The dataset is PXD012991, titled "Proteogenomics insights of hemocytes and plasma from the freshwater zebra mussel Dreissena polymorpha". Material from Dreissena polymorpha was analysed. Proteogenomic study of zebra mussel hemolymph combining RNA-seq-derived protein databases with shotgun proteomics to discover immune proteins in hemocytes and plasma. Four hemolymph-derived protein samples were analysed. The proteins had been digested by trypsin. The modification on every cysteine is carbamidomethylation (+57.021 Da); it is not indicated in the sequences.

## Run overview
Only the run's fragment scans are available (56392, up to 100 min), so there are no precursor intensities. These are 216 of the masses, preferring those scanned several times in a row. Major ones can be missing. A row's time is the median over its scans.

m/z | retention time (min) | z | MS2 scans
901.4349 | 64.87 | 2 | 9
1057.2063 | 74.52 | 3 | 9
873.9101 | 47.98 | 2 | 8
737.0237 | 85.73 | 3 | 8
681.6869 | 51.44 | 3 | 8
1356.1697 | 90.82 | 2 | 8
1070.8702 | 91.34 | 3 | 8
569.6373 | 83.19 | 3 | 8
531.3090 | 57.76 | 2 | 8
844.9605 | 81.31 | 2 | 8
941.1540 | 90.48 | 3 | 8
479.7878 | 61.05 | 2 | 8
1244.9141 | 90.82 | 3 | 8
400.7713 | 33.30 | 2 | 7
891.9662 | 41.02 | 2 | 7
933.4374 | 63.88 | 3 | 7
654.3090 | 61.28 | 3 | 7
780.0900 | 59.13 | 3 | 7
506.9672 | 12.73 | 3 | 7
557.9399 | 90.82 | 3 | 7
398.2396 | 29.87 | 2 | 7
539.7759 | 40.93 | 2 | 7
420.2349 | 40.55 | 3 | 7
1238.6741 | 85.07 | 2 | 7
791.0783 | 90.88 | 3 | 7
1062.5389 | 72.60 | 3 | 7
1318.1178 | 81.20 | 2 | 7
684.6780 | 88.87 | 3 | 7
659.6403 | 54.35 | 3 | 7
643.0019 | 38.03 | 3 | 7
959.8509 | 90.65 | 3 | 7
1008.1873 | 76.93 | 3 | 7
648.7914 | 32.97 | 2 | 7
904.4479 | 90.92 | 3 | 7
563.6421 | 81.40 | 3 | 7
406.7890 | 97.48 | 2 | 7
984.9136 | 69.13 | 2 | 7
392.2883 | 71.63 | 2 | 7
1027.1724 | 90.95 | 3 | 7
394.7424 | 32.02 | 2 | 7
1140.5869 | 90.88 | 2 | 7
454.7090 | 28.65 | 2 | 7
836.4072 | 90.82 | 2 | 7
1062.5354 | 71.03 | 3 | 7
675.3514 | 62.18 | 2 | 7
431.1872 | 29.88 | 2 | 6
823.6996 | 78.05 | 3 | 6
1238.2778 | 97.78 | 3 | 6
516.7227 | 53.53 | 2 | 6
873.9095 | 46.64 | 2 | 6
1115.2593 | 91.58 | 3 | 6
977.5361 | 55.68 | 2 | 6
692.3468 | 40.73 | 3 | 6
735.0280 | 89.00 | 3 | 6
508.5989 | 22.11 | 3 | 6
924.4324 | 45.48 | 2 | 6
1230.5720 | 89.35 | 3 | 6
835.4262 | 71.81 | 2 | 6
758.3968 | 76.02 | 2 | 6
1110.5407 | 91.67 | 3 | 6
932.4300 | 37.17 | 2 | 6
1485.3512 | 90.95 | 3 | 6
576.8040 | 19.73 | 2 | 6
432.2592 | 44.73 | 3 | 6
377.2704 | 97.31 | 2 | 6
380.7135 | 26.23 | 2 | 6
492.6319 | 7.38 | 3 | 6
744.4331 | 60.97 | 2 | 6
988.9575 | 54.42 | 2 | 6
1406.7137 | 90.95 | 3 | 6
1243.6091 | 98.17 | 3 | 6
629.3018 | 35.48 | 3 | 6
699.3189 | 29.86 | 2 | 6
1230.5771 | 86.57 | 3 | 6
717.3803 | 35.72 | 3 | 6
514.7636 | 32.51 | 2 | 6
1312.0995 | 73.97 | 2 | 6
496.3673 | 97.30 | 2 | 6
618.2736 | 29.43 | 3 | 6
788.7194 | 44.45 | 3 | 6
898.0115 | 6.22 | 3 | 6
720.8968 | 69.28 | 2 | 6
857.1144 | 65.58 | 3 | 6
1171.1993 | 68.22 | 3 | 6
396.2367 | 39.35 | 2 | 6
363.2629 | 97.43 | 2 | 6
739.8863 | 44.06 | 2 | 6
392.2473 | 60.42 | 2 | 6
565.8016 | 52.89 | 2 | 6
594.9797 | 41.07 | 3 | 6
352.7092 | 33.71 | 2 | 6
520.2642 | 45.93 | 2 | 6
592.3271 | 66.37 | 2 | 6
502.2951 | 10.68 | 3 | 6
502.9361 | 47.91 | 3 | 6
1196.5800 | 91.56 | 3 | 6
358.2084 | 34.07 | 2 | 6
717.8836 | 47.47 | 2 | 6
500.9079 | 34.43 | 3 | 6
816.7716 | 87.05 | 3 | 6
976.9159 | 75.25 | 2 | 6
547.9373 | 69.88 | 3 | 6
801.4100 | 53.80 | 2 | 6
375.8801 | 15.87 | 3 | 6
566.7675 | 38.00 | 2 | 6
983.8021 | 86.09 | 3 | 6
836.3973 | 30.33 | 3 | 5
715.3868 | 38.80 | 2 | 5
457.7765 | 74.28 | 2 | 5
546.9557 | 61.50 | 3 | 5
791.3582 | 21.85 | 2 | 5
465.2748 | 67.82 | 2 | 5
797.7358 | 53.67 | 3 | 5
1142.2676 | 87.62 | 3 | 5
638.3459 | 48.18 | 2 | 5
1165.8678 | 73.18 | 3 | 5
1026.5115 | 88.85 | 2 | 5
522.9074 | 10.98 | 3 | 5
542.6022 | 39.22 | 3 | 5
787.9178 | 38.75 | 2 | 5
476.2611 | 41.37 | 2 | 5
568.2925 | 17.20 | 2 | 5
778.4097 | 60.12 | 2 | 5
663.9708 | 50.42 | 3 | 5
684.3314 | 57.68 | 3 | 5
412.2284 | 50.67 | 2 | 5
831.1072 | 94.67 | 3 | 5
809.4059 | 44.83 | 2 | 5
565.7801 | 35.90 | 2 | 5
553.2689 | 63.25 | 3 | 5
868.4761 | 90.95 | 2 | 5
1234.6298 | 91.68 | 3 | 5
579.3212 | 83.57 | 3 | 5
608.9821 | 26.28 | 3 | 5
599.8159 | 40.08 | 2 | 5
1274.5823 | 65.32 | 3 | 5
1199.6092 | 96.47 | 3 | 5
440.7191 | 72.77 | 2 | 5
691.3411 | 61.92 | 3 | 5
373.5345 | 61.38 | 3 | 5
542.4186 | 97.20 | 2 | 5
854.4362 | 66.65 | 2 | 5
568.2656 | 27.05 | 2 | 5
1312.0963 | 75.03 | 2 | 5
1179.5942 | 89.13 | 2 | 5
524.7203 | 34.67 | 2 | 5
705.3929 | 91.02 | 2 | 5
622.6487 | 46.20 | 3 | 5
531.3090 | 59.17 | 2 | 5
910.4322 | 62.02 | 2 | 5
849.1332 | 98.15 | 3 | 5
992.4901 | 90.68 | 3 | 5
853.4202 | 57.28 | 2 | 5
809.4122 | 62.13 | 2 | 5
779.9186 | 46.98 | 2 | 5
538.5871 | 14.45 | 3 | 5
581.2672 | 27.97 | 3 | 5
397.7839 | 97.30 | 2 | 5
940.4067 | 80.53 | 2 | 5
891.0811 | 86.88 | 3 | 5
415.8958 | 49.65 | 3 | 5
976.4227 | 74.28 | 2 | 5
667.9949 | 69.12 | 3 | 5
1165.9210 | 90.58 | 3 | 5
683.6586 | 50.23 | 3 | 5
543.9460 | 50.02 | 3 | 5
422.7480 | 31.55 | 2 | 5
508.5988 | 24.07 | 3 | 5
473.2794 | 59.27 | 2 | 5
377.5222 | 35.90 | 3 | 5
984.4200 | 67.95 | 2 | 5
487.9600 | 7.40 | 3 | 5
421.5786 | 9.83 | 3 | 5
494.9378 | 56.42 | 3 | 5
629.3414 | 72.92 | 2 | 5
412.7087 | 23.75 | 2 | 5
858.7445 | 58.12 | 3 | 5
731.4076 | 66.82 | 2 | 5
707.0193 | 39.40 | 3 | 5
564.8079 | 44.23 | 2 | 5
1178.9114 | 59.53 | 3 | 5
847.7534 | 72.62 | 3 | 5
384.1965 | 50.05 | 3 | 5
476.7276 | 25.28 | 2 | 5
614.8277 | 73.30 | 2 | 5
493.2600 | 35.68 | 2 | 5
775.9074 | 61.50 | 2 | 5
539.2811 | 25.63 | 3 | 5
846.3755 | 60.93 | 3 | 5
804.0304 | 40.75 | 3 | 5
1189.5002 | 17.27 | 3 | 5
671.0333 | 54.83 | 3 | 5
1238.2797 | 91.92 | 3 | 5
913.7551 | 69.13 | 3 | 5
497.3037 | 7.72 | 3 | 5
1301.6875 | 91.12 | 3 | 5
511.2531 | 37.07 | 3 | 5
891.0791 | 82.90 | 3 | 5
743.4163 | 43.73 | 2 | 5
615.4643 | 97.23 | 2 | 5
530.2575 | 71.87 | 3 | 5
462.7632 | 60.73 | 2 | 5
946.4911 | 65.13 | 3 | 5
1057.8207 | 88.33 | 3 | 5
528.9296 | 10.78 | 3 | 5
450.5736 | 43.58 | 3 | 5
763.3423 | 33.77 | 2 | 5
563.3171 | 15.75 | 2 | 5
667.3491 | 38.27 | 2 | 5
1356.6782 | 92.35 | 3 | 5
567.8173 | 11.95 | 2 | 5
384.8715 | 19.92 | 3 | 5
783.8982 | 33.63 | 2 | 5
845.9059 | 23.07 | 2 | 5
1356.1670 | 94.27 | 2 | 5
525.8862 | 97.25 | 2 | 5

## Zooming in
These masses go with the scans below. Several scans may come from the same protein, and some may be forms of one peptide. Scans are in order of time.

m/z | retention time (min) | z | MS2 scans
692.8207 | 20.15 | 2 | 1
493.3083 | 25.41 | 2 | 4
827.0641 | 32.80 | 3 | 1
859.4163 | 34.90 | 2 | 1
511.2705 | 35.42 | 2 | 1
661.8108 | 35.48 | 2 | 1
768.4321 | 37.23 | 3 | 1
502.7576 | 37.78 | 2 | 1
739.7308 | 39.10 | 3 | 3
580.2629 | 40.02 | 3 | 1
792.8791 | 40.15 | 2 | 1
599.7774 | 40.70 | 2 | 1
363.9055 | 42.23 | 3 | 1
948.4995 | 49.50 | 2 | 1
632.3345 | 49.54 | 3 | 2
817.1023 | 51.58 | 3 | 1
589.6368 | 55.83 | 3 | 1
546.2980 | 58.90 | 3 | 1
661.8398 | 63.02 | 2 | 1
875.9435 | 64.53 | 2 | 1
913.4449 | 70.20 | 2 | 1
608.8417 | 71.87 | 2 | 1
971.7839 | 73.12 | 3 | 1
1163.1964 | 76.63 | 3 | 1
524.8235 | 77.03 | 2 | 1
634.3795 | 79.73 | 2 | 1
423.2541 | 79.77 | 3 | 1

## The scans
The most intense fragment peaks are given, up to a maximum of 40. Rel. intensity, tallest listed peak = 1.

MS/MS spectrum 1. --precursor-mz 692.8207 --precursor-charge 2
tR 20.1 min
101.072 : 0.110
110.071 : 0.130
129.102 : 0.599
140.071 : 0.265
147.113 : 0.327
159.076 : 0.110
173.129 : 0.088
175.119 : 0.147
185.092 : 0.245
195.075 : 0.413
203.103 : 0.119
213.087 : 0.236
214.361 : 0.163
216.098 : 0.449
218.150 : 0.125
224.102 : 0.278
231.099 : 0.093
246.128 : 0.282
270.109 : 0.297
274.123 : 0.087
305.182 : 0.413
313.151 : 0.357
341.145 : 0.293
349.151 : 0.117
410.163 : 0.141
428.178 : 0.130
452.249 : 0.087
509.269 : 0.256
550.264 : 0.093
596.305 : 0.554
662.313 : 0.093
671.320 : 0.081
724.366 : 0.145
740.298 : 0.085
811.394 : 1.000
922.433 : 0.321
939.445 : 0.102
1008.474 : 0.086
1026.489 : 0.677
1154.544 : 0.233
Hits:
1. ETGASQSQSGFSAK (0.99)
Peak identities: 101.072 [imm(Q)], 129.102 [y1-H2O], 147.113 [y1], 159.076 [int. TG], 203.103 [a2], 213.087 [b2-H2O], 216.098 [int. SQ], 218.150 [y2], 231.099 [b2], 270.109 [b3-H2O], 305.182 [y3], 341.145 [b4-H2O], 428.178 [b5-H2O], 452.249 [y4], 509.269 [y5], 596.305 [y6], 724.366 [y7], 811.394 [y8], 922.433 [y9-NH3], 939.445 [y9], 1008.474 [y10-H2O], 1026.489 [y10], 1154.544 [y12]

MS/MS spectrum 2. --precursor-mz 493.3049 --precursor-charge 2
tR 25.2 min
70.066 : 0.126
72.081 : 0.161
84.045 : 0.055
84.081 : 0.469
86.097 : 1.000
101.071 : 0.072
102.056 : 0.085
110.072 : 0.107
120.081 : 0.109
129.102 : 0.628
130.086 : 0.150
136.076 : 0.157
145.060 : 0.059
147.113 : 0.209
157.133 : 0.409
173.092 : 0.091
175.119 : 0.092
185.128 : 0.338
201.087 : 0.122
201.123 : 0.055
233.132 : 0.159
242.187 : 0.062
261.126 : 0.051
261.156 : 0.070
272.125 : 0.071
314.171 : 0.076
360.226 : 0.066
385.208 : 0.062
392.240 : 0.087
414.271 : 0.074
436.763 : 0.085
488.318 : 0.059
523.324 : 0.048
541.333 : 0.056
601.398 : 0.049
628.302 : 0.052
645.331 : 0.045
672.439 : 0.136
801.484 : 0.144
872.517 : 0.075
Hits:
1. LAEALKVNK (0.99)
Peak identities: 72.081 [imm(V)], 84.045 [imm(E-H2O)], 84.081 [imm(K-NH3)], 86.097 [imm(L/I)], 102.056 [imm(E)], 129.102 [y1-H2O], 130.086 [y1-NH3], 147.113 [y1], 157.133 [a2], 173.092 [int. AE-CO], 185.128 [b2], 201.087 [int. AE], 242.187 [int. LK], 261.156 [y2], 272.125 [int. AEA], 314.171 [b3], 360.226 [y3], 385.208 [b4], 392.240 [y7-H2O++], 436.763 [y8++], 488.318 [y4], 601.398 [y5], 672.439 [y6], 801.484 [y7], 872.517 [y8]

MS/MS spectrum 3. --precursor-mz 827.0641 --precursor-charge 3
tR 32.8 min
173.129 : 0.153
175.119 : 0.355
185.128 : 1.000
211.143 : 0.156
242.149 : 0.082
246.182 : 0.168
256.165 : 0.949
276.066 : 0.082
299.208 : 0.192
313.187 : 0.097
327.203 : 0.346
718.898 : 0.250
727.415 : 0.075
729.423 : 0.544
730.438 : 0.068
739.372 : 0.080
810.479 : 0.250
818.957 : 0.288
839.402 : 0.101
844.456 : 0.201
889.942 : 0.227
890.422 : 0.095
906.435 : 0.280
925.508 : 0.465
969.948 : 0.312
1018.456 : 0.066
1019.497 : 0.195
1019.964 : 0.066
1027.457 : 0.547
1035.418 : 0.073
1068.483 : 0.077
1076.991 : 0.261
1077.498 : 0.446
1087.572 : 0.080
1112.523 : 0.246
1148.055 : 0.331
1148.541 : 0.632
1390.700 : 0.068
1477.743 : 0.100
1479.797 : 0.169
Hits:
1. ALAAVDCTAESNKEICNKEEVK (0.99)
Peak identities: 185.128 [b2], 242.149 [int. AAV], 246.182 [y2], 256.165 [b3], 276.066 [int. DC], 299.208 [a4], 327.203 [b4], 739.372 [y12++], 839.402 [y14++], 889.942 [y15++], 906.435 [y7], 969.948 [y16++], 1018.456 [y17-H2O++], 1027.457 [y17++], 1068.483 [y18-NH3++], 1076.991 [y18++], 1077.498 [y18++ 13C], 1112.523 [y19++], 1148.055 [y20++], 1148.541 [y9], 1390.700 [y11], 1477.743 [y12]
Probably mixed in: SIPIRKDDEVQVVR, charge 2, m/z 827.47; its peaks: 175.119 [y1], 729.423 [y6], 810.479 [b7], 844.456 [y7], 925.508 [b8], 1087.572 [y9]

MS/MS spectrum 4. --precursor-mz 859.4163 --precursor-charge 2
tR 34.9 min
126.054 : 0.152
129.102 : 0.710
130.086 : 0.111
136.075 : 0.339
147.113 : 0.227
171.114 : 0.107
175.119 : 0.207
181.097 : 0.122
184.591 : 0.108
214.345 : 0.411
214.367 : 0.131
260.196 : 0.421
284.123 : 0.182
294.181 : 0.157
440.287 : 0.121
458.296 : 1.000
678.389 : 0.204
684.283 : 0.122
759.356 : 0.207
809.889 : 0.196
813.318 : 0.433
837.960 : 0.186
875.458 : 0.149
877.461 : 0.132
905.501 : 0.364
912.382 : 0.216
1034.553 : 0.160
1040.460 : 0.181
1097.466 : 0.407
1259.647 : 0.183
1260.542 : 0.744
Hits:
1. VTCGEHEVQGYPTLK (0.99)
Peak identities: 129.102 [y1-H2O], 130.086 [y1-NH3], 136.075 [imm(Y)], 147.113 [y1], 260.196 [y2], 440.287 [y4-H2O], 458.296 [y4], 678.389 [y6], 684.283 [b6], 759.356 [y13++], 809.889 [y14++], 813.318 [b7], 905.501 [y8], 912.382 [b8], 1034.553 [y9], 1040.460 [b9], 1097.466 [b10], 1260.542 [b11]

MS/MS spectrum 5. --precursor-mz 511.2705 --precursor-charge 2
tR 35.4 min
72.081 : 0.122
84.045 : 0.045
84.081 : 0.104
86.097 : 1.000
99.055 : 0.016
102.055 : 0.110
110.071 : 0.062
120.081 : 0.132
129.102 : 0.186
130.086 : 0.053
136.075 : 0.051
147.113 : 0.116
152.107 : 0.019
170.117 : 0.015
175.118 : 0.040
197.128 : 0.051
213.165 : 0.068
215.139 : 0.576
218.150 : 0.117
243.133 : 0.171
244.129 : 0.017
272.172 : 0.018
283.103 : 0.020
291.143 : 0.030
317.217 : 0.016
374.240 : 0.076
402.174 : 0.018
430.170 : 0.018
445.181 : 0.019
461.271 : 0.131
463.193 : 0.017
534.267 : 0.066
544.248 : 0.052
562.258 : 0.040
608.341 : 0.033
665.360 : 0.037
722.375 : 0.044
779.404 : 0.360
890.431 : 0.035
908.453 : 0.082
Hits:
1. LEGGGFSGVAK (0.99)
Peak identities: 72.081 [imm(V)], 84.045 [imm(E-H2O)], 84.081 [imm(K-NH3)], 86.097 [imm(L/I)], 102.055 [imm(E)], 120.081 [imm(F)], 129.102 [y1-H2O], 130.086 [y1-NH3], 147.113 [y1], 215.139 [a2], 218.150 [y2], 243.133 [b2], 244.129 [int. SGV], 317.217 [y3], 374.240 [y4], 461.271 [y5], 608.341 [y6], 665.360 [y7], 722.375 [y8], 779.404 [y9], 890.431 [y10-H2O], 908.453 [y10]

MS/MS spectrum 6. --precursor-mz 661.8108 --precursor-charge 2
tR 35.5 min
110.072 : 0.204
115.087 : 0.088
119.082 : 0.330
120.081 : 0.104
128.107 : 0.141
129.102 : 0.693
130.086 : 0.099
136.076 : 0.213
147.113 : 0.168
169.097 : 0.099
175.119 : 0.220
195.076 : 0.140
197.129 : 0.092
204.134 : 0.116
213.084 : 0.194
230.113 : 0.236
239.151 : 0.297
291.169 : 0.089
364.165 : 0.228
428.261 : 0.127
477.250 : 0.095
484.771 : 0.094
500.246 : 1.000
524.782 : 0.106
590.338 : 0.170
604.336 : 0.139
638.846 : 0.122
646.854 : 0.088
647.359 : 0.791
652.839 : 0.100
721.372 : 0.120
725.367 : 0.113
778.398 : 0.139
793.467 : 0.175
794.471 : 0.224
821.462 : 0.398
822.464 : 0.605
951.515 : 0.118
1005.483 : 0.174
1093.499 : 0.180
Hits:
1. TQGGSNGPFLCGK (0.99)
Peak identities: 120.081 [imm(F)], 129.102 [y1-H2O], 130.086 [y1-NH3], 147.113 [y1], 204.134 [y2], 213.084 [b2-NH3], 230.113 [b2], 364.165 [y3], 477.250 [y4], 721.372 [y6], 778.398 [y7]

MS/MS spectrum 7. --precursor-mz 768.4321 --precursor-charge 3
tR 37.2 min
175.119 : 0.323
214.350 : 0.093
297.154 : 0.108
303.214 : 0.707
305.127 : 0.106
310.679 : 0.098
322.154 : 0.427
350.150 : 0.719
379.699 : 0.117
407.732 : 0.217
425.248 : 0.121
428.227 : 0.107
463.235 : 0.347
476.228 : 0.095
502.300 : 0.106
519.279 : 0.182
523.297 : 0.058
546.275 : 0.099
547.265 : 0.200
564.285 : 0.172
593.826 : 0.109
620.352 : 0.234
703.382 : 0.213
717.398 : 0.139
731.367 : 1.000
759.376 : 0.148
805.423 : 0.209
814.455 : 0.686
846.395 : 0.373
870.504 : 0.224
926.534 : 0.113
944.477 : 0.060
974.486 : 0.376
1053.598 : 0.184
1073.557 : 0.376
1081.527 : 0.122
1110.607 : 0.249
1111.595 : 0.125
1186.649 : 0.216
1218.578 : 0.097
Hits:
1. QLGHGAPPPPIKGPAAPPPPPPGR (0.90)
Peak identities: 175.119 [y1], 297.154 [int. GPAA], 310.679 [y6++], 379.699 [b8++], 407.732 [y8++], 428.227 [b9++], 476.228 [b5-NH3], 502.300 [int. PPPPI], 523.297 [y5], 546.275 [b6-H2O], 547.265 [b6-NH3], 564.285 [b6], 620.352 [y6], 717.398 [y7], 814.455 [y8], 870.504 [y18++], 1053.598 [y11], 1110.607 [y12]
Probably mixed in: WYIVKDPDTDKR, charge 2, m/z 768.40; its peaks: 303.214 [y2], 350.150 [b2], 463.235 [b3], 731.367 [y6], 805.423 [b6], 846.395 [y7], 974.486 [y8], 1073.557 [y9], 1186.649 [y10]

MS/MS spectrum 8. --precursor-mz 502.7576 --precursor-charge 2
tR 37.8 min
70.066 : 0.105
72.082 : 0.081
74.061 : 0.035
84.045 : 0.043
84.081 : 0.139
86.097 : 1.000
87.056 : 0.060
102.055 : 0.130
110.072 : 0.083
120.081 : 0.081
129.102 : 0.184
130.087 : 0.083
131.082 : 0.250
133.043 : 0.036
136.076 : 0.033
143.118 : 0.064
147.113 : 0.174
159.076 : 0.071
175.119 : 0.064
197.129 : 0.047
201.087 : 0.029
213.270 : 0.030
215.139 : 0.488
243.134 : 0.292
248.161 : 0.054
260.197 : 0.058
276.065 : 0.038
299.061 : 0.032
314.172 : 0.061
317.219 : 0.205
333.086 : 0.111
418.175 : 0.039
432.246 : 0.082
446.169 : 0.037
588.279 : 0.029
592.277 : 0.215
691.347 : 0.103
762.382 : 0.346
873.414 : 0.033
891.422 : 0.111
Hits:
1. LEAVCDGLK (0.99)
Peak identities: 72.082 [imm(V)], 84.045 [imm(E-H2O)], 84.081 [imm(K-NH3)], 86.097 [imm(L/I)], 102.055 [imm(E)], 129.102 [y1-H2O], 130.087 [y1-NH3], 133.043 [imm(C(cam))], 147.113 [y1], 201.087 [int. EA], 215.139 [a2], 243.134 [b2], 260.197 [y2], 276.065 [int. CD], 314.172 [b3], 317.219 [y3], 333.086 [int. CDG], 432.246 [y4], 446.169 [int. AVCD], 592.277 [y5], 691.347 [y6], 762.382 [y7], 873.414 [y8-H2O], 891.422 [y8]

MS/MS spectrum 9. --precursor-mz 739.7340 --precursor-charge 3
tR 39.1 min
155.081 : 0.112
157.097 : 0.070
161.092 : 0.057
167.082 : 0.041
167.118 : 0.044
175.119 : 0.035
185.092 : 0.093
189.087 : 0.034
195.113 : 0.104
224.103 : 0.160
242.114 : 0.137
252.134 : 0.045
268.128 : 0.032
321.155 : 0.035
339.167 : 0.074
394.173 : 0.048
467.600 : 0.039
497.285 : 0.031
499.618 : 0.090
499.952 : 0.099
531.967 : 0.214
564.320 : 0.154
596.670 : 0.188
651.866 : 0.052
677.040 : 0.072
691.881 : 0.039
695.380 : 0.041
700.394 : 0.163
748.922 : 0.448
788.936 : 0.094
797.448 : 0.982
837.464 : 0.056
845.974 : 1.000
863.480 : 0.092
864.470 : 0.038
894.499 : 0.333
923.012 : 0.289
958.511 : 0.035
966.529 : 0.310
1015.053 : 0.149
Hits:
1. STPSGPPPPPPSRVPAPTPAGPR (0.99)
Peak identities: 155.081 [int. GP], 157.097 [int. PS-CO], 161.092 [a2], 167.082 [int. PS-H2O], 167.118 [int. PP-CO], 175.119 [y1], 185.092 [int. PS], 189.087 [b2], 195.113 [int. PP], 224.103 [int. PSG-H2O], 242.114 [int. PSG], 252.134 [int. GPP], 268.128 [b3-H2O], 339.167 [int. PSGP], 497.285 [y5], 651.866 [y13++], 677.040 [y21+++], 691.881 [y14-NH3++], 695.380 [y7], 700.394 [y14++], 748.922 [y15++], 788.936 [y16-NH3++], 797.448 [y16++], 837.464 [y17-NH3++], 845.974 [y17++], 863.480 [y9], 894.499 [y18++], 923.012 [y19++], 966.529 [y20++], 1015.053 [y21++]

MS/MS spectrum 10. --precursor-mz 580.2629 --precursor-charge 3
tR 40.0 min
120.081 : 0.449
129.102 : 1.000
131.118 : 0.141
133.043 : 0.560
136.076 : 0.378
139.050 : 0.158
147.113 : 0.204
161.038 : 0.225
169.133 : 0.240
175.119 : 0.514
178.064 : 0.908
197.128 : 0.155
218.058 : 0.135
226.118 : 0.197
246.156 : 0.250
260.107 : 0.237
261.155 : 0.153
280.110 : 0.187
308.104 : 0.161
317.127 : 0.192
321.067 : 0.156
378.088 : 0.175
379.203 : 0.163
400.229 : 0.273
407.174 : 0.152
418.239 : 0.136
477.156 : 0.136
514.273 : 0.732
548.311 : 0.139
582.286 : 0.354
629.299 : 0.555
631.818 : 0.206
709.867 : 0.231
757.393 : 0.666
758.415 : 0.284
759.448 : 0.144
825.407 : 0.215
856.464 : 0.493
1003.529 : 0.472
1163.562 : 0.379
Hits:
1. CCGVVCFVKDNPQR (0.90)
Peak identities: 120.081 [imm(F)], 133.043 [a1], 175.119 [y1], 218.058 [int. CG], 226.118 [int. PQ], 260.107 [int. VC], 280.110 [int. CF-CO], 308.104 [int. CF], 317.127 [int. CGV], 321.067 [b2], 378.088 [b3], 379.203 [y6++], 400.229 [y3], 407.174 [int. VCF], 477.156 [b4], 514.273 [y4], 582.286 [y9++], 629.299 [y5], 631.818 [y10++], 709.867 [y12++], 757.393 [y6], 856.464 [y7], 1003.529 [y8], 1163.562 [y9]

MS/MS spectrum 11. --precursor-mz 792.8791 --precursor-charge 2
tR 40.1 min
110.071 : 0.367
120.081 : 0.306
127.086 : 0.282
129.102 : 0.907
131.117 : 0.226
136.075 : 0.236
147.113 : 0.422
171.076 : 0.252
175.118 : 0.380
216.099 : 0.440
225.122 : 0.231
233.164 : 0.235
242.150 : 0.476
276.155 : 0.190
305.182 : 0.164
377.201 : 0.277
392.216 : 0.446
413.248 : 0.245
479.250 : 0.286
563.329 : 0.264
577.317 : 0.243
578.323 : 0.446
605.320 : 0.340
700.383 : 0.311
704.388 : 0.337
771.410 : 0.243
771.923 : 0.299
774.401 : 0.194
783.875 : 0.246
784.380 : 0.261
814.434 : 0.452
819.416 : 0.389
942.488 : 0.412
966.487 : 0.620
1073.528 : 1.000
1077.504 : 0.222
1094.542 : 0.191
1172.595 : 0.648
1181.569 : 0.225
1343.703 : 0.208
Hits:
1. QSTSSQFDVNVSSAK (0.99)
Peak identities: 120.081 [imm(F)], 129.102 [y1-H2O], 147.113 [y1], 216.099 [b2], 305.182 [y3], 392.216 [y4], 605.320 [y6], 704.388 [y7], 783.875 [precursor-H2O++], 784.380 [precursor-NH3++], 819.416 [y8], 966.487 [y9], 1077.504 [y10-NH3], 1094.542 [y10], 1181.569 [y11]

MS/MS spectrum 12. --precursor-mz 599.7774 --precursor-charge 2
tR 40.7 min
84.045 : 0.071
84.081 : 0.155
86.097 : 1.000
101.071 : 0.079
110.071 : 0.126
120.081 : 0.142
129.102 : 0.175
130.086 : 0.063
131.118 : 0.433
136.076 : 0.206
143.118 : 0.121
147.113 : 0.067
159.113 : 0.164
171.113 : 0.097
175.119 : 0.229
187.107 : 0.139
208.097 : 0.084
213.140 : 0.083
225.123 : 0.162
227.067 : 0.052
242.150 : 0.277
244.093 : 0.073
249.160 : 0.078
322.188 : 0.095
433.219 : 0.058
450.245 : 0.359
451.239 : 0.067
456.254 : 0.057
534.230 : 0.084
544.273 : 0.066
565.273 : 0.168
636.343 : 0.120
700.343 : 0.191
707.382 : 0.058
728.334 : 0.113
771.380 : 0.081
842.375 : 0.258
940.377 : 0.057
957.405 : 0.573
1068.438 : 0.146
Hits:
1. LQDNYDQFR (0.99)
Peak identities: 84.045 [imm(Q-NH3)], 86.097 [imm(L/I)], 101.071 [imm(Q)], 120.081 [imm(F)], 136.076 [imm(Y)], 175.119 [y1], 225.123 [b2-NH3], 242.150 [b2], 244.093 [int. QD], 322.188 [y2], 433.219 [y3-NH3], 450.245 [y3], 534.230 [y8-H2O++], 565.273 [y4], 728.334 [y5], 842.375 [y6], 940.377 [y7-NH3], 957.405 [y7], 1068.438 [y8-NH3]

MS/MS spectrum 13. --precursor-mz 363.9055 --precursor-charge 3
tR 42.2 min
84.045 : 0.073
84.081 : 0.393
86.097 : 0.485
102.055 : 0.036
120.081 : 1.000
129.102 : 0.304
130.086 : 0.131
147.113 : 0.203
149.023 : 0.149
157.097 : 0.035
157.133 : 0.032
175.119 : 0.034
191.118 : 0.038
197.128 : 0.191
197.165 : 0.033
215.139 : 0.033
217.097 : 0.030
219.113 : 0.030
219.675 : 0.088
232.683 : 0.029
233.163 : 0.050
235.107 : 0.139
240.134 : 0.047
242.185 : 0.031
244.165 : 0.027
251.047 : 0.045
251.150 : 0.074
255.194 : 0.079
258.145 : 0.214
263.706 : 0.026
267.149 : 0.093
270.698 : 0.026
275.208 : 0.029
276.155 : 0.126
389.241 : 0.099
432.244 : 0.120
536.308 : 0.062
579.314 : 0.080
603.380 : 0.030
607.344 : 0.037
Hits:
1. KKLLAFLEK (0.99)
Peak identities: 84.045 [imm(E-H2O)], 84.081 [imm(K-NH3)], 86.097 [imm(L/I)], 102.055 [imm(E)], 120.081 [imm(F)], 129.102 [b2++], 130.086 [y1-NH3], 147.113 [y1], 191.118 [int. AF-CO], 219.113 [int. AF], 242.185 [b4++], 258.145 [y2-H2O], 276.155 [y2], 389.241 [y3], 536.308 [y4], 607.344 [y5]

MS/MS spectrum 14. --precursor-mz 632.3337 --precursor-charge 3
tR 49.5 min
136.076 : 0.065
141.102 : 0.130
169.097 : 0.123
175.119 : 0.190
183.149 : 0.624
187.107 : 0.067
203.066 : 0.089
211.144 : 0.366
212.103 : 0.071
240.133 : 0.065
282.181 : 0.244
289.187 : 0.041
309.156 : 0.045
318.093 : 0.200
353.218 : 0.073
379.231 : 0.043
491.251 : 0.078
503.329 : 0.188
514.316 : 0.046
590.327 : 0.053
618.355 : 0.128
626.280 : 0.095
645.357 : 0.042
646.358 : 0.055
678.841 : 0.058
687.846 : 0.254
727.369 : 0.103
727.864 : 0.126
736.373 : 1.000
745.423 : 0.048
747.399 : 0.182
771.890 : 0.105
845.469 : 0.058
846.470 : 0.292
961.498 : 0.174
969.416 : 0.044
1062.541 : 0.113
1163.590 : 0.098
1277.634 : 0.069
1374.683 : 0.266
Hits:
1. AAPIAPPNTTDVEDSIKR (0.98)
Peak identities: 141.102 [int. AP-CO], 169.097 [int. AP], 175.119 [y1], 183.149 [int. PI-CO], 211.144 [int. PI], 212.103 [int. PN], 240.133 [b3], 282.181 [int. API], 309.156 [int. PPN], 353.218 [b4], 379.231 [int. PIAP], 503.329 [y4], 590.327 [int. PIAPPN], 618.355 [b7], 626.280 [int. PPNTTD], 678.841 [y12-H2O++], 687.846 [y12++], 727.369 [y13-H2O++], 727.864 [y13-NH3++], 736.373 [y13++], 747.399 [y6], 771.890 [y14++], 846.470 [y7], 961.498 [y8], 1062.541 [y9], 1163.590 [y10], 1277.634 [b13], 1374.683 [y12]
Probably mixed in: SDDVTVDAGLAAK, charge 2, m/z 631.32; its peaks: 203.066 [b2], 289.187 [y3], 318.093 [b3], 645.357 [y7], 845.469 [y9]

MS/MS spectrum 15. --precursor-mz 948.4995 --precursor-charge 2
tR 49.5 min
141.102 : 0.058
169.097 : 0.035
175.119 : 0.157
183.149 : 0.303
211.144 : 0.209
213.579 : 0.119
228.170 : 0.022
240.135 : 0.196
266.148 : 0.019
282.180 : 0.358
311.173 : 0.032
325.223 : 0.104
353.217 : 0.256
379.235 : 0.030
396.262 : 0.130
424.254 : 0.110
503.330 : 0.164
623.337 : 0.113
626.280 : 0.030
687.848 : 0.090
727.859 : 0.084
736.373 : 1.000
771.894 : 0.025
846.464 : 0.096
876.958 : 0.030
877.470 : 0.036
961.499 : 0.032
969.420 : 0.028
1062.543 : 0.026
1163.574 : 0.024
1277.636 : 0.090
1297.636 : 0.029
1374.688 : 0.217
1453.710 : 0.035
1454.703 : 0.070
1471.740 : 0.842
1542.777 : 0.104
Hits:
1. AAPIAPPNTTDVEDSIKR isolated at M+1 (0.99)
Peak identities: 141.102 [int. AP-CO], 169.097 [int. AP], 175.119 [y1], 183.149 [int. PI-CO], 211.144 [int. PI], 240.135 [b3], 266.148 [int. APP], 282.180 [int. API], 325.223 [a4], 353.217 [b4], 379.235 [int. PIAP], 396.262 [a5], 424.254 [b5], 503.330 [y4], 626.280 [int. PPNTTD], 687.848 [y12++], 727.859 [y13-NH3++], 736.373 [y13++], 771.894 [y14++], 846.464 [y7], 876.958 [y16++], 961.499 [y8], 1062.543 [y9], 1277.636 [b13], 1374.688 [y12], 1454.703 [y13-NH3], 1471.740 [y13], 1542.777 [y14]

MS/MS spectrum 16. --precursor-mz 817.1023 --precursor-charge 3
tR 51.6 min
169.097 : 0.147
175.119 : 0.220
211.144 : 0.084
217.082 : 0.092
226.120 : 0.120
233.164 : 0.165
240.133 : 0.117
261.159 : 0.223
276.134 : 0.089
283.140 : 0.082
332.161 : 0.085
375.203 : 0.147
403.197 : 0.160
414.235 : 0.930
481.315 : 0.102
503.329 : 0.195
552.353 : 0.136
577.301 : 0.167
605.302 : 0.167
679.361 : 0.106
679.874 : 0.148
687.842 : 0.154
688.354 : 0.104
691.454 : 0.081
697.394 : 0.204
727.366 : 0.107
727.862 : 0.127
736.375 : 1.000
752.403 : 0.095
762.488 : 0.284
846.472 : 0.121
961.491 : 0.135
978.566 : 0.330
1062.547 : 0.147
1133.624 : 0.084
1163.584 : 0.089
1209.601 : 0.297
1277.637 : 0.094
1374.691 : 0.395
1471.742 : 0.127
Against scan 14, the neutral mass is about 554.31 Da heavier. Shared peaks include that scan's y4, y7, y8, y9, y10, y12, y12++ and y13++.
Hits:
1. SEPLKAAPIAPPNTTDVEDSIKR (0.99)
Peak identities: 169.097 [int. AP], 175.119 [y1], 211.144 [int. PL], 217.082 [b2], 240.133 [int. AAP], 481.315 [int. PLKAA], 503.329 [y4], 687.842 [y12++], 697.394 [b7], 727.366 [y13-H2O++], 727.862 [y13-NH3++], 736.375 [y13++], 846.472 [y7], 961.491 [y8], 978.566 [b10], 1062.547 [y9], 1163.584 [y10], 1277.637 [y11], 1374.691 [y12], 1471.742 [y13]

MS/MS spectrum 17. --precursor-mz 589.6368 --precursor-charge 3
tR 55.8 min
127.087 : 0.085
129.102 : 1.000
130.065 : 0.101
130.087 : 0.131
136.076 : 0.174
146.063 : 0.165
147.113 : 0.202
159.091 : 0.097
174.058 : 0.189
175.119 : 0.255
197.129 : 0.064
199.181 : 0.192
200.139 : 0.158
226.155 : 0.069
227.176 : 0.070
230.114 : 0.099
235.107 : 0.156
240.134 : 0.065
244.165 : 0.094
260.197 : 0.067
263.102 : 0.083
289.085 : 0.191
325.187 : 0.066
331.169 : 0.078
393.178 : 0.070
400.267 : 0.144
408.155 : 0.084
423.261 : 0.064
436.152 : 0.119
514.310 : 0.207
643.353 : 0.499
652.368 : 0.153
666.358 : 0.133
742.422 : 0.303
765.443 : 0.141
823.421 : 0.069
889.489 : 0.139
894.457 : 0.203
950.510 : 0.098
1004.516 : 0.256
Hits:
1. AKEEKDWDITQYIK (0.90)
Peak identities: 129.102 [y1-H2O], 130.087 [y1-NH3], 136.076 [imm(Y)], 147.113 [y1], 159.091 [imm(W)], 200.139 [b2], 260.197 [y2], 423.261 [y3], 652.368 [y5], 765.443 [y6]

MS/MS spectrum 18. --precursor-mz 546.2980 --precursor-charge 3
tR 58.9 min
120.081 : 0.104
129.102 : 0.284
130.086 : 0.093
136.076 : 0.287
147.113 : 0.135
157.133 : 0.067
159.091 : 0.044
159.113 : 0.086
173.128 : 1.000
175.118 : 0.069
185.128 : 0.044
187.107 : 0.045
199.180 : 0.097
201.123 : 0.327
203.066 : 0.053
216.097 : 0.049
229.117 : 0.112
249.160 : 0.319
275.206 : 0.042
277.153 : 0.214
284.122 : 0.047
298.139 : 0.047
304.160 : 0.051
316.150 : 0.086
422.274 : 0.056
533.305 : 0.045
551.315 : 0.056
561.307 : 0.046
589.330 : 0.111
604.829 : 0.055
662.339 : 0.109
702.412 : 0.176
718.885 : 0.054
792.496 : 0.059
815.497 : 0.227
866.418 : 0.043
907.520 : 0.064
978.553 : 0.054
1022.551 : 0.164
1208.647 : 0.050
Hits:
1. SLIDSVDDLKEFKK (0.99)
Peak identities: 120.081 [imm(F)], 129.102 [y1-H2O], 130.086 [y1-NH3], 147.113 [y1], 159.113 [int. SV-CO], 173.128 [a2], 187.107 [int. SV], 201.123 [b2], 203.066 [int. DS], 229.117 [int. ID], 275.206 [y2], 298.139 [int. IDS-H2O], 316.150 [int. IDS], 422.274 [y3], 533.305 [y4-H2O], 551.315 [y4], 561.307 [y9++], 604.829 [y10++], 662.339 [y11++], 718.885 [y12++], 792.496 [y6], 907.520 [y7], 1022.551 [y8], 1208.647 [y10]

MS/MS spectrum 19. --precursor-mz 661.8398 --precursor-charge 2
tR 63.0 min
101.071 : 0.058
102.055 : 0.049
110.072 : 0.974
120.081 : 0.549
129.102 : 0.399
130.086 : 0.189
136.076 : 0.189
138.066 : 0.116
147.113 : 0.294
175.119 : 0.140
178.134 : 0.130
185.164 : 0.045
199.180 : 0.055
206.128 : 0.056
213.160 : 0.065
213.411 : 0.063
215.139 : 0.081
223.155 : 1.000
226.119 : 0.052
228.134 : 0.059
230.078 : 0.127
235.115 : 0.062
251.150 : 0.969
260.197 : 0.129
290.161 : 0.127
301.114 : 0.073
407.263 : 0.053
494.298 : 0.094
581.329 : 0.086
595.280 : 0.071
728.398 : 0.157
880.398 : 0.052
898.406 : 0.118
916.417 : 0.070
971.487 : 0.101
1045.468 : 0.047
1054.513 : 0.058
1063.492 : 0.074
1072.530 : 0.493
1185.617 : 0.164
Hits:
1. HLTGADFSSFLK (0.99)
Peak identities: 110.072 [imm(H)], 120.081 [imm(F)], 129.102 [y1-H2O], 130.086 [y1-NH3], 147.113 [y1], 215.139 [int. LT], 223.155 [a2], 251.150 [b2], 260.197 [y2], 407.263 [y3], 494.298 [y4], 581.329 [y5], 595.280 [b6], 728.398 [y6], 898.406 [b9-H2O], 916.417 [b9], 971.487 [y9], 1045.468 [b10-H2O], 1054.513 [y10-H2O], 1063.492 [b10], 1072.530 [y10], 1185.617 [y11]

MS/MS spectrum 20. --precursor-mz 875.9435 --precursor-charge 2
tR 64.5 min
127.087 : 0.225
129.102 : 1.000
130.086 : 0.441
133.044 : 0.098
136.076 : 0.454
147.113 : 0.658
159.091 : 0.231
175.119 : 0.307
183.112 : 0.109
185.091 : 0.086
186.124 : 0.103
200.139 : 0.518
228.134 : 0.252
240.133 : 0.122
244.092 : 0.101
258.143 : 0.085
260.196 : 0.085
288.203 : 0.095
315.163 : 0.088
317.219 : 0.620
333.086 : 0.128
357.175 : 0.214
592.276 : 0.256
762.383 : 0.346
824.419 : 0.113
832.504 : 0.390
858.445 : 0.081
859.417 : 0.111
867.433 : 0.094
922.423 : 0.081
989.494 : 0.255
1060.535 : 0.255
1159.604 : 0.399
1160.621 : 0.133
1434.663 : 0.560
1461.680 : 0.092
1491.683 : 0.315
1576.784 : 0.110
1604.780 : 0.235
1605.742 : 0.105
Against scan 8, the neutral mass is about 746.37 Da heavier. The peaks in common include that scan's y1, y2, y3, y5 and y7. Shifted by that mass: scan 8's b2 to 989.494 (b8 here), b3 to 1060.535 (b9 here).
Hits:
1. NISFERLEAVCDGLK (0.99)
Peak identities: 129.102 [y1-H2O], 130.086 [y1-NH3], 133.044 [imm(C(cam))], 147.113 [y1], 200.139 [a2], 228.134 [b2], 260.196 [y2], 315.163 [b3], 317.219 [y3], 333.086 [int. CDG], 592.276 [y5], 762.383 [y7], 867.433 [precursor-NH3++], 989.494 [b8], 1060.535 [b9], 1159.604 [b10], 1160.621 [y10], 1434.663 [b12], 1491.683 [b13], 1576.784 [a14], 1604.780 [b14]

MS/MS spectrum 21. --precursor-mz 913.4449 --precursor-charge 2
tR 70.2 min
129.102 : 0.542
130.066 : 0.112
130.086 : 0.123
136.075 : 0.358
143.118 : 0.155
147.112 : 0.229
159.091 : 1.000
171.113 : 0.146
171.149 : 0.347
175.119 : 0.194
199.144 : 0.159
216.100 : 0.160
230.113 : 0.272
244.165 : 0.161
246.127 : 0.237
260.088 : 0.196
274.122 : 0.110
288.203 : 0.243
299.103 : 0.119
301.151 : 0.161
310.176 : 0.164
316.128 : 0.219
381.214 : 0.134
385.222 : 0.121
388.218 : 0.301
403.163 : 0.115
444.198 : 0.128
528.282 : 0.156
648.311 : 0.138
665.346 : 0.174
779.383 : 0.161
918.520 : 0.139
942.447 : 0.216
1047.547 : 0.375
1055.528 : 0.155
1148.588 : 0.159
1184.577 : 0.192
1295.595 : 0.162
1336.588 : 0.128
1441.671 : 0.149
Hits:
1. VVWEQELYNHFAYK (0.99)
Peak identities: 129.102 [y1-H2O], 130.086 [y1-NH3], 136.075 [imm(Y)], 147.112 [y1], 159.091 [imm(W)], 171.149 [a2], 199.144 [b2], 310.176 [y2], 316.128 [int. WE], 381.214 [y3], 385.222 [b3], 528.282 [y4], 648.311 [y5-NH3], 665.346 [y5], 779.383 [y6], 942.447 [y7], 1055.528 [y8], 1184.577 [y9], 1295.595 [y10-NH3], 1441.671 [y11]

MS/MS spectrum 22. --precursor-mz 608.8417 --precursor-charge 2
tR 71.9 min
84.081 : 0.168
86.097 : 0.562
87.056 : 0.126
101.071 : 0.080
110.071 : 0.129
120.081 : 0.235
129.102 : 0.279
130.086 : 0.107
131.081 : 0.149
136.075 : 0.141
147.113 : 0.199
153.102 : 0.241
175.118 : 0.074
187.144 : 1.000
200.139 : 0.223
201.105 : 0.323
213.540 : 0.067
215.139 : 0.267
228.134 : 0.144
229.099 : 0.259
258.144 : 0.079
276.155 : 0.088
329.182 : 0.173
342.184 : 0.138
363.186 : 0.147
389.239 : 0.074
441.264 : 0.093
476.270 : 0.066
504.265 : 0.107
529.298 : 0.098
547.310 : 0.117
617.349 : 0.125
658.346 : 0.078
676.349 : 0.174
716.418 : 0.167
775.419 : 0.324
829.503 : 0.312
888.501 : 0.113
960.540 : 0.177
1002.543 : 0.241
Hits:
1. TLNIVEALSEK (0.99)
Peak identities: 84.081 [imm(K-NH3)], 86.097 [imm(L/I)], 87.056 [imm(N)], 129.102 [y1-H2O], 130.086 [y1-NH3], 147.113 [y1], 187.144 [a2], 200.139 [int. LN-CO], 215.139 [b2], 228.134 [int. LN], 258.144 [y2-H2O], 276.155 [y2], 329.182 [b3], 363.186 [y3], 476.270 [y4], 529.298 [y5-H2O], 547.310 [y5], 658.346 [y6-H2O], 676.349 [y6], 775.419 [y7], 888.501 [y8], 1002.543 [y9]

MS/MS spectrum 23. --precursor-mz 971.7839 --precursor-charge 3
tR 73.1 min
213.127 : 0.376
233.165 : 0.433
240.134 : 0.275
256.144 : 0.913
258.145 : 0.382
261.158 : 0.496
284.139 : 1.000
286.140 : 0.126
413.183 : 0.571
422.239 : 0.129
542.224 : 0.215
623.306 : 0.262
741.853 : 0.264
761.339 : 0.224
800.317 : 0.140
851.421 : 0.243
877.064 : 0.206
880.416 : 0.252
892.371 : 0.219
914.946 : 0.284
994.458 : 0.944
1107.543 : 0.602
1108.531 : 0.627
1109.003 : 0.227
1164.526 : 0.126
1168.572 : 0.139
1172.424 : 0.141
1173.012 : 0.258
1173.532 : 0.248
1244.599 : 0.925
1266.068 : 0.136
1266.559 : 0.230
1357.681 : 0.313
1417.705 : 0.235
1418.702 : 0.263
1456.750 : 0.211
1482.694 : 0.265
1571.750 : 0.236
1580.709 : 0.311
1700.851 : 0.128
Hits:
1. GDLPWEEEEGAEDVIHINSEQNFQK (0.90)
Peak identities: 258.145 [a3], 286.140 [b3], 413.183 [int. PWE], 422.239 [y3], 542.224 [int. PWEE], 880.416 [y7], 914.946 [y16++], 994.458 [y8], 1107.543 [y9], 1164.526 [y20-NH3++], 1244.599 [y10], 1266.068 [y21++], 1266.559 [y21++ 13C], 1357.681 [y11], 1456.750 [y12]

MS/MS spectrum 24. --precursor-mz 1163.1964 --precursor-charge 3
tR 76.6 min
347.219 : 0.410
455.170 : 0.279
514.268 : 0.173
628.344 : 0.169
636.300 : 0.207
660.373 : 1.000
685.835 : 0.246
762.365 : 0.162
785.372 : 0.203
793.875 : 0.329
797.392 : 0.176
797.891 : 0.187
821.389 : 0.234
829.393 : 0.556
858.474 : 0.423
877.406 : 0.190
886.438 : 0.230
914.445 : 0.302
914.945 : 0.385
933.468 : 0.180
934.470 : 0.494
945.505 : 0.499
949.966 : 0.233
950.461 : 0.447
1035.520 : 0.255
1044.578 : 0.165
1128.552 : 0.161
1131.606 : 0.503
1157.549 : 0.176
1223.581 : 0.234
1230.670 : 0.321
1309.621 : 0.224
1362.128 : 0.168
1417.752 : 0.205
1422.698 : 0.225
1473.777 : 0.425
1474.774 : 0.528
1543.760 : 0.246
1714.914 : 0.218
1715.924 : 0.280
Hits: unassigned

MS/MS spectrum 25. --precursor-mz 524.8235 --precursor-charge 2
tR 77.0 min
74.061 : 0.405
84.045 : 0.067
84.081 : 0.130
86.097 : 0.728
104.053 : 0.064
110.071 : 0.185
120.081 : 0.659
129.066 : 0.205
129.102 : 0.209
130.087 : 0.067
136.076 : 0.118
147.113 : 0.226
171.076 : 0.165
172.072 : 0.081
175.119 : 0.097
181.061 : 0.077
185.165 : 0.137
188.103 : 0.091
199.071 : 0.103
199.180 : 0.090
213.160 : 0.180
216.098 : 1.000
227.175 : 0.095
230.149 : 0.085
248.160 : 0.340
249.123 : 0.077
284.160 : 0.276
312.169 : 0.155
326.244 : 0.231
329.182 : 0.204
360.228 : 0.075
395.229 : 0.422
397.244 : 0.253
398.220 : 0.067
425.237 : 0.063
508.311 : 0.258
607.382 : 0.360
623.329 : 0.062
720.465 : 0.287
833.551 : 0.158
Hits:
1. TNLLVIFTK (0.99)
Peak identities: 74.061 [a1], 84.081 [imm(K-NH3)], 86.097 [imm(L/I)], 120.081 [imm(F)], 129.102 [y1-H2O], 130.087 [y1-NH3], 147.113 [y1], 185.165 [int. LV-CO], 188.103 [a2], 199.071 [b2-NH3], 199.180 [int. LL-CO], 213.160 [int. LV], 216.098 [b2], 227.175 [int. LL], 230.149 [y2-H2O], 248.160 [y2], 249.123 [int. FT], 326.244 [int. LLV], 329.182 [b3], 360.228 [int. VIF], 395.229 [y3], 425.237 [b4-NH3], 508.311 [y4], 607.382 [y5], 720.465 [y6], 833.551 [y7]

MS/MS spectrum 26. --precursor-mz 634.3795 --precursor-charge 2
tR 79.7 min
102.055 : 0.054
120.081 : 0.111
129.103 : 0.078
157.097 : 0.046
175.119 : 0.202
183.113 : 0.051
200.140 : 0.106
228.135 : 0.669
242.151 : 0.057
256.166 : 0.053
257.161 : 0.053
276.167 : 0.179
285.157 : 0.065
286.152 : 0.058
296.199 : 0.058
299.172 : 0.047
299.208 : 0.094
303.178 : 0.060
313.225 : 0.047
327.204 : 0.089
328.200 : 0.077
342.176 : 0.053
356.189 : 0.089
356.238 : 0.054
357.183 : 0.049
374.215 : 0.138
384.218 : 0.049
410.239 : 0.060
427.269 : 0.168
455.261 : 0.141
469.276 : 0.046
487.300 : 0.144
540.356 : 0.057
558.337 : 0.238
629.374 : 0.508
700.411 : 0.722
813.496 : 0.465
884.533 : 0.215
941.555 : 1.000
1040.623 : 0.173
Hits:
1. GGIVGALAAALAQR (0.99)
Peak identities: 129.103 [int. VG-CO], 157.097 [int. VG], 175.119 [y1], 200.140 [a3], 228.135 [b3], 242.151 [int. GAL], 256.166 [int. ALA], 286.152 [y2-NH3], 299.208 [a4], 303.178 [y2], 327.204 [b4], 374.215 [y3], 427.269 [a6], 455.261 [b6], 487.300 [y4], 558.337 [y5], 629.374 [y6], 700.411 [y7], 813.496 [y8], 884.533 [y9], 941.555 [y10], 1040.623 [y11]

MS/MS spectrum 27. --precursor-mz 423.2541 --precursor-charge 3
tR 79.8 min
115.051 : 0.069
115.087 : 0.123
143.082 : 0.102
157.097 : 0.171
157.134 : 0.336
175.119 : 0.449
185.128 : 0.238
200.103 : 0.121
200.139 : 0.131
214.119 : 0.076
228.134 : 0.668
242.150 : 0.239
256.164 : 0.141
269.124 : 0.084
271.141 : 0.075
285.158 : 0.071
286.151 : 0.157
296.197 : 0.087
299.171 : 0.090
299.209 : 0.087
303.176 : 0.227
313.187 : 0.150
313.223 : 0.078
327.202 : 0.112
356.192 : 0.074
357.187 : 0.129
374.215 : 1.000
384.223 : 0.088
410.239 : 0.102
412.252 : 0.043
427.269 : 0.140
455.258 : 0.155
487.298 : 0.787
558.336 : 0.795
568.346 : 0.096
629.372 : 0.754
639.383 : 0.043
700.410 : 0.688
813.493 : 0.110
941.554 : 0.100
The same neutral mass as scan 26, in a different charge state and at about the same time. The peaks in common include scan 26's y2, y3, y4, y5, y6, y7, y8 and y10.
Hits:
1. GGIVGALAAALAQR (0.99)
Peak identities: 115.051 [b2], 115.087 [int. AA-CO], 143.082 [int. AA], 157.097 [int. VG], 157.134 [int. AL-CO], 175.119 [y1], 185.128 [int. AL], 200.103 [int. AQ], 200.139 [a3], 214.119 [int. AAA], 228.134 [b3], 242.150 [int. GAL], 256.164 [int. ALA], 286.151 [y2-NH3], 299.209 [a4], 303.176 [y2], 313.187 [int. LAQ], 327.202 [b4], 357.187 [y3-NH3], 374.215 [y3], 384.223 [b5], 427.269 [a6], 455.258 [b6], 487.298 [y4], 558.336 [y5], 568.346 [b7], 629.372 [y6], 639.383 [b8], 700.410 [y7], 813.493 [y8], 941.554 [y10]

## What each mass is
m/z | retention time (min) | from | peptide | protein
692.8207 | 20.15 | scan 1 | ETGASQSQSGFSAK | Uncharacterized protein (A0A9D4KP16)
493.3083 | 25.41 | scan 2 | LAEALKVNK | Tropomodulin (A0A9D4LKB8)
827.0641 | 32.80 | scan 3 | ALAAVDCTAESNKEICNKEEVK | Thioredoxin domain-containing protein (A0A9D4M3L0)
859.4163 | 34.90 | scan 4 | VTCGEHEVQGYPTLK | Thioredoxin domain-containing protein (A0A9D4M3L0)
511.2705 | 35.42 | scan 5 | LEGGGFSGVAK | Tropomodulin (A0A9D4LKB8)
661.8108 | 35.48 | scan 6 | TQGGSNGPFLCGK | N-acetylgalactosamine-6-sulfatase (A0A9D4E895)
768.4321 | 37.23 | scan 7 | QLGHGAPPPPIKGPAAPPPPPPGR | Neural Wiskott-Aldrich syndrome protein (A0A9D4S7H5)
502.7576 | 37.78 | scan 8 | LEAVCDGLK | Tropomodulin (A0A9D4LKB8)
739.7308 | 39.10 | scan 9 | STPSGPPPPPPSRVPAPTPAGPR | Neural Wiskott-Aldrich syndrome protein (A0A9D4S7H5)
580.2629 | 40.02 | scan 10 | CCGVVCFVKDNPQR | Neural Wiskott-Aldrich syndrome protein (A0A9D4S7H5)
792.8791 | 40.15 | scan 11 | QSTSSQFDVNVSSAK | Uncharacterized protein (A0A9D4KP16)
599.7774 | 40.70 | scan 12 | LQDNYDQFR | Tropomodulin (A0A9D4LKB8)
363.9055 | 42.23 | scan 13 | KKLLAFLEK | Tropomodulin (A0A9D4LKB8)
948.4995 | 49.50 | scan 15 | AAPIAPPNTTDVEDSIKR isolated at M+1 | Tropomodulin (A0A9D4LKB8)
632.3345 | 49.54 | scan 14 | AAPIAPPNTTDVEDSIKR | Tropomodulin (A0A9D4LKB8)
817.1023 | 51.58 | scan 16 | SEPLKAAPIAPPNTTDVEDSIKR | Tropomodulin (A0A9D4LKB8)
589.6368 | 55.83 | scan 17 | AKEEKDWDITQYIK | Tropomodulin (A0A9D4LKB8)
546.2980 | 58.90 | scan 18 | SLIDSVDDLKEFKK | Thioredoxin domain-containing protein (A0A9D4M3L0)
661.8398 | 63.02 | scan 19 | HLTGADFSSFLK | Thioredoxin domain-containing protein (A0A9D4M3L0)
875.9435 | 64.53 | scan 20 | NISFERLEAVCDGLK | Tropomodulin (A0A9D4LKB8)
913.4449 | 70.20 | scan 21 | VVWEQELYNHFAYK | Neural Wiskott-Aldrich syndrome protein (A0A9D4S7H5)
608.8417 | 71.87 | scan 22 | TLNIVEALSEK | Uncharacterized protein (A0A9D4ND18)
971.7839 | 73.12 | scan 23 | GDLPWEEEEGAEDVIHINSEQNFQK | Thioredoxin domain-containing protein (A0A9D4M3L0)
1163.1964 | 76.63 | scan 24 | no label | -
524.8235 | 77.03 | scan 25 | TNLLVIFTK | Thioredoxin domain-containing protein (A0A9D4M3L0)
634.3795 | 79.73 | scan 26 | GGIVGALAAALAQR | Neural Wiskott-Aldrich syndrome protein (A0A9D4S7H5)
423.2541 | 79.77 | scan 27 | GGIVGALAAALAQR | Neural Wiskott-Aldrich syndrome protein (A0A9D4S7H5)

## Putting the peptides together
- Scans 1 and 11: 2 peptides of Uncharacterized protein (DPMN_117003, A0A9D4KP16). These scans cover residues 400-413 and 452-466 of its 850 residues.
- Scans 2, 5, 8, 12, 13, 14, 15, 16, 17 and 20: 9 peptides of Tropomodulin (DPMN_023044, A0A9D4LKB8). These scans cover residues 72-80, 82-95, 169-202, 220-234, 257-265 and 346-354 of its 364 residues.
- Scans 3, 4, 18, 19, 23 and 25: 6 peptides of Thioredoxin domain-containing protein (DPMN_031692, A0A9D4M3L0). These scans cover residues 26-39, 45-53, 133-157, 455-469, 650-661 and 698-719 of its 759 residues.
- Scans 7, 9, 10, 21, 26 and 27: 5 peptides of Neural Wiskott-Aldrich syndrome protein (DPMN_016775, A0A9D4S7H5). These scans cover residues 56-69, 83-96, 282-304, 338-361 and 463-476 of its 500 residues.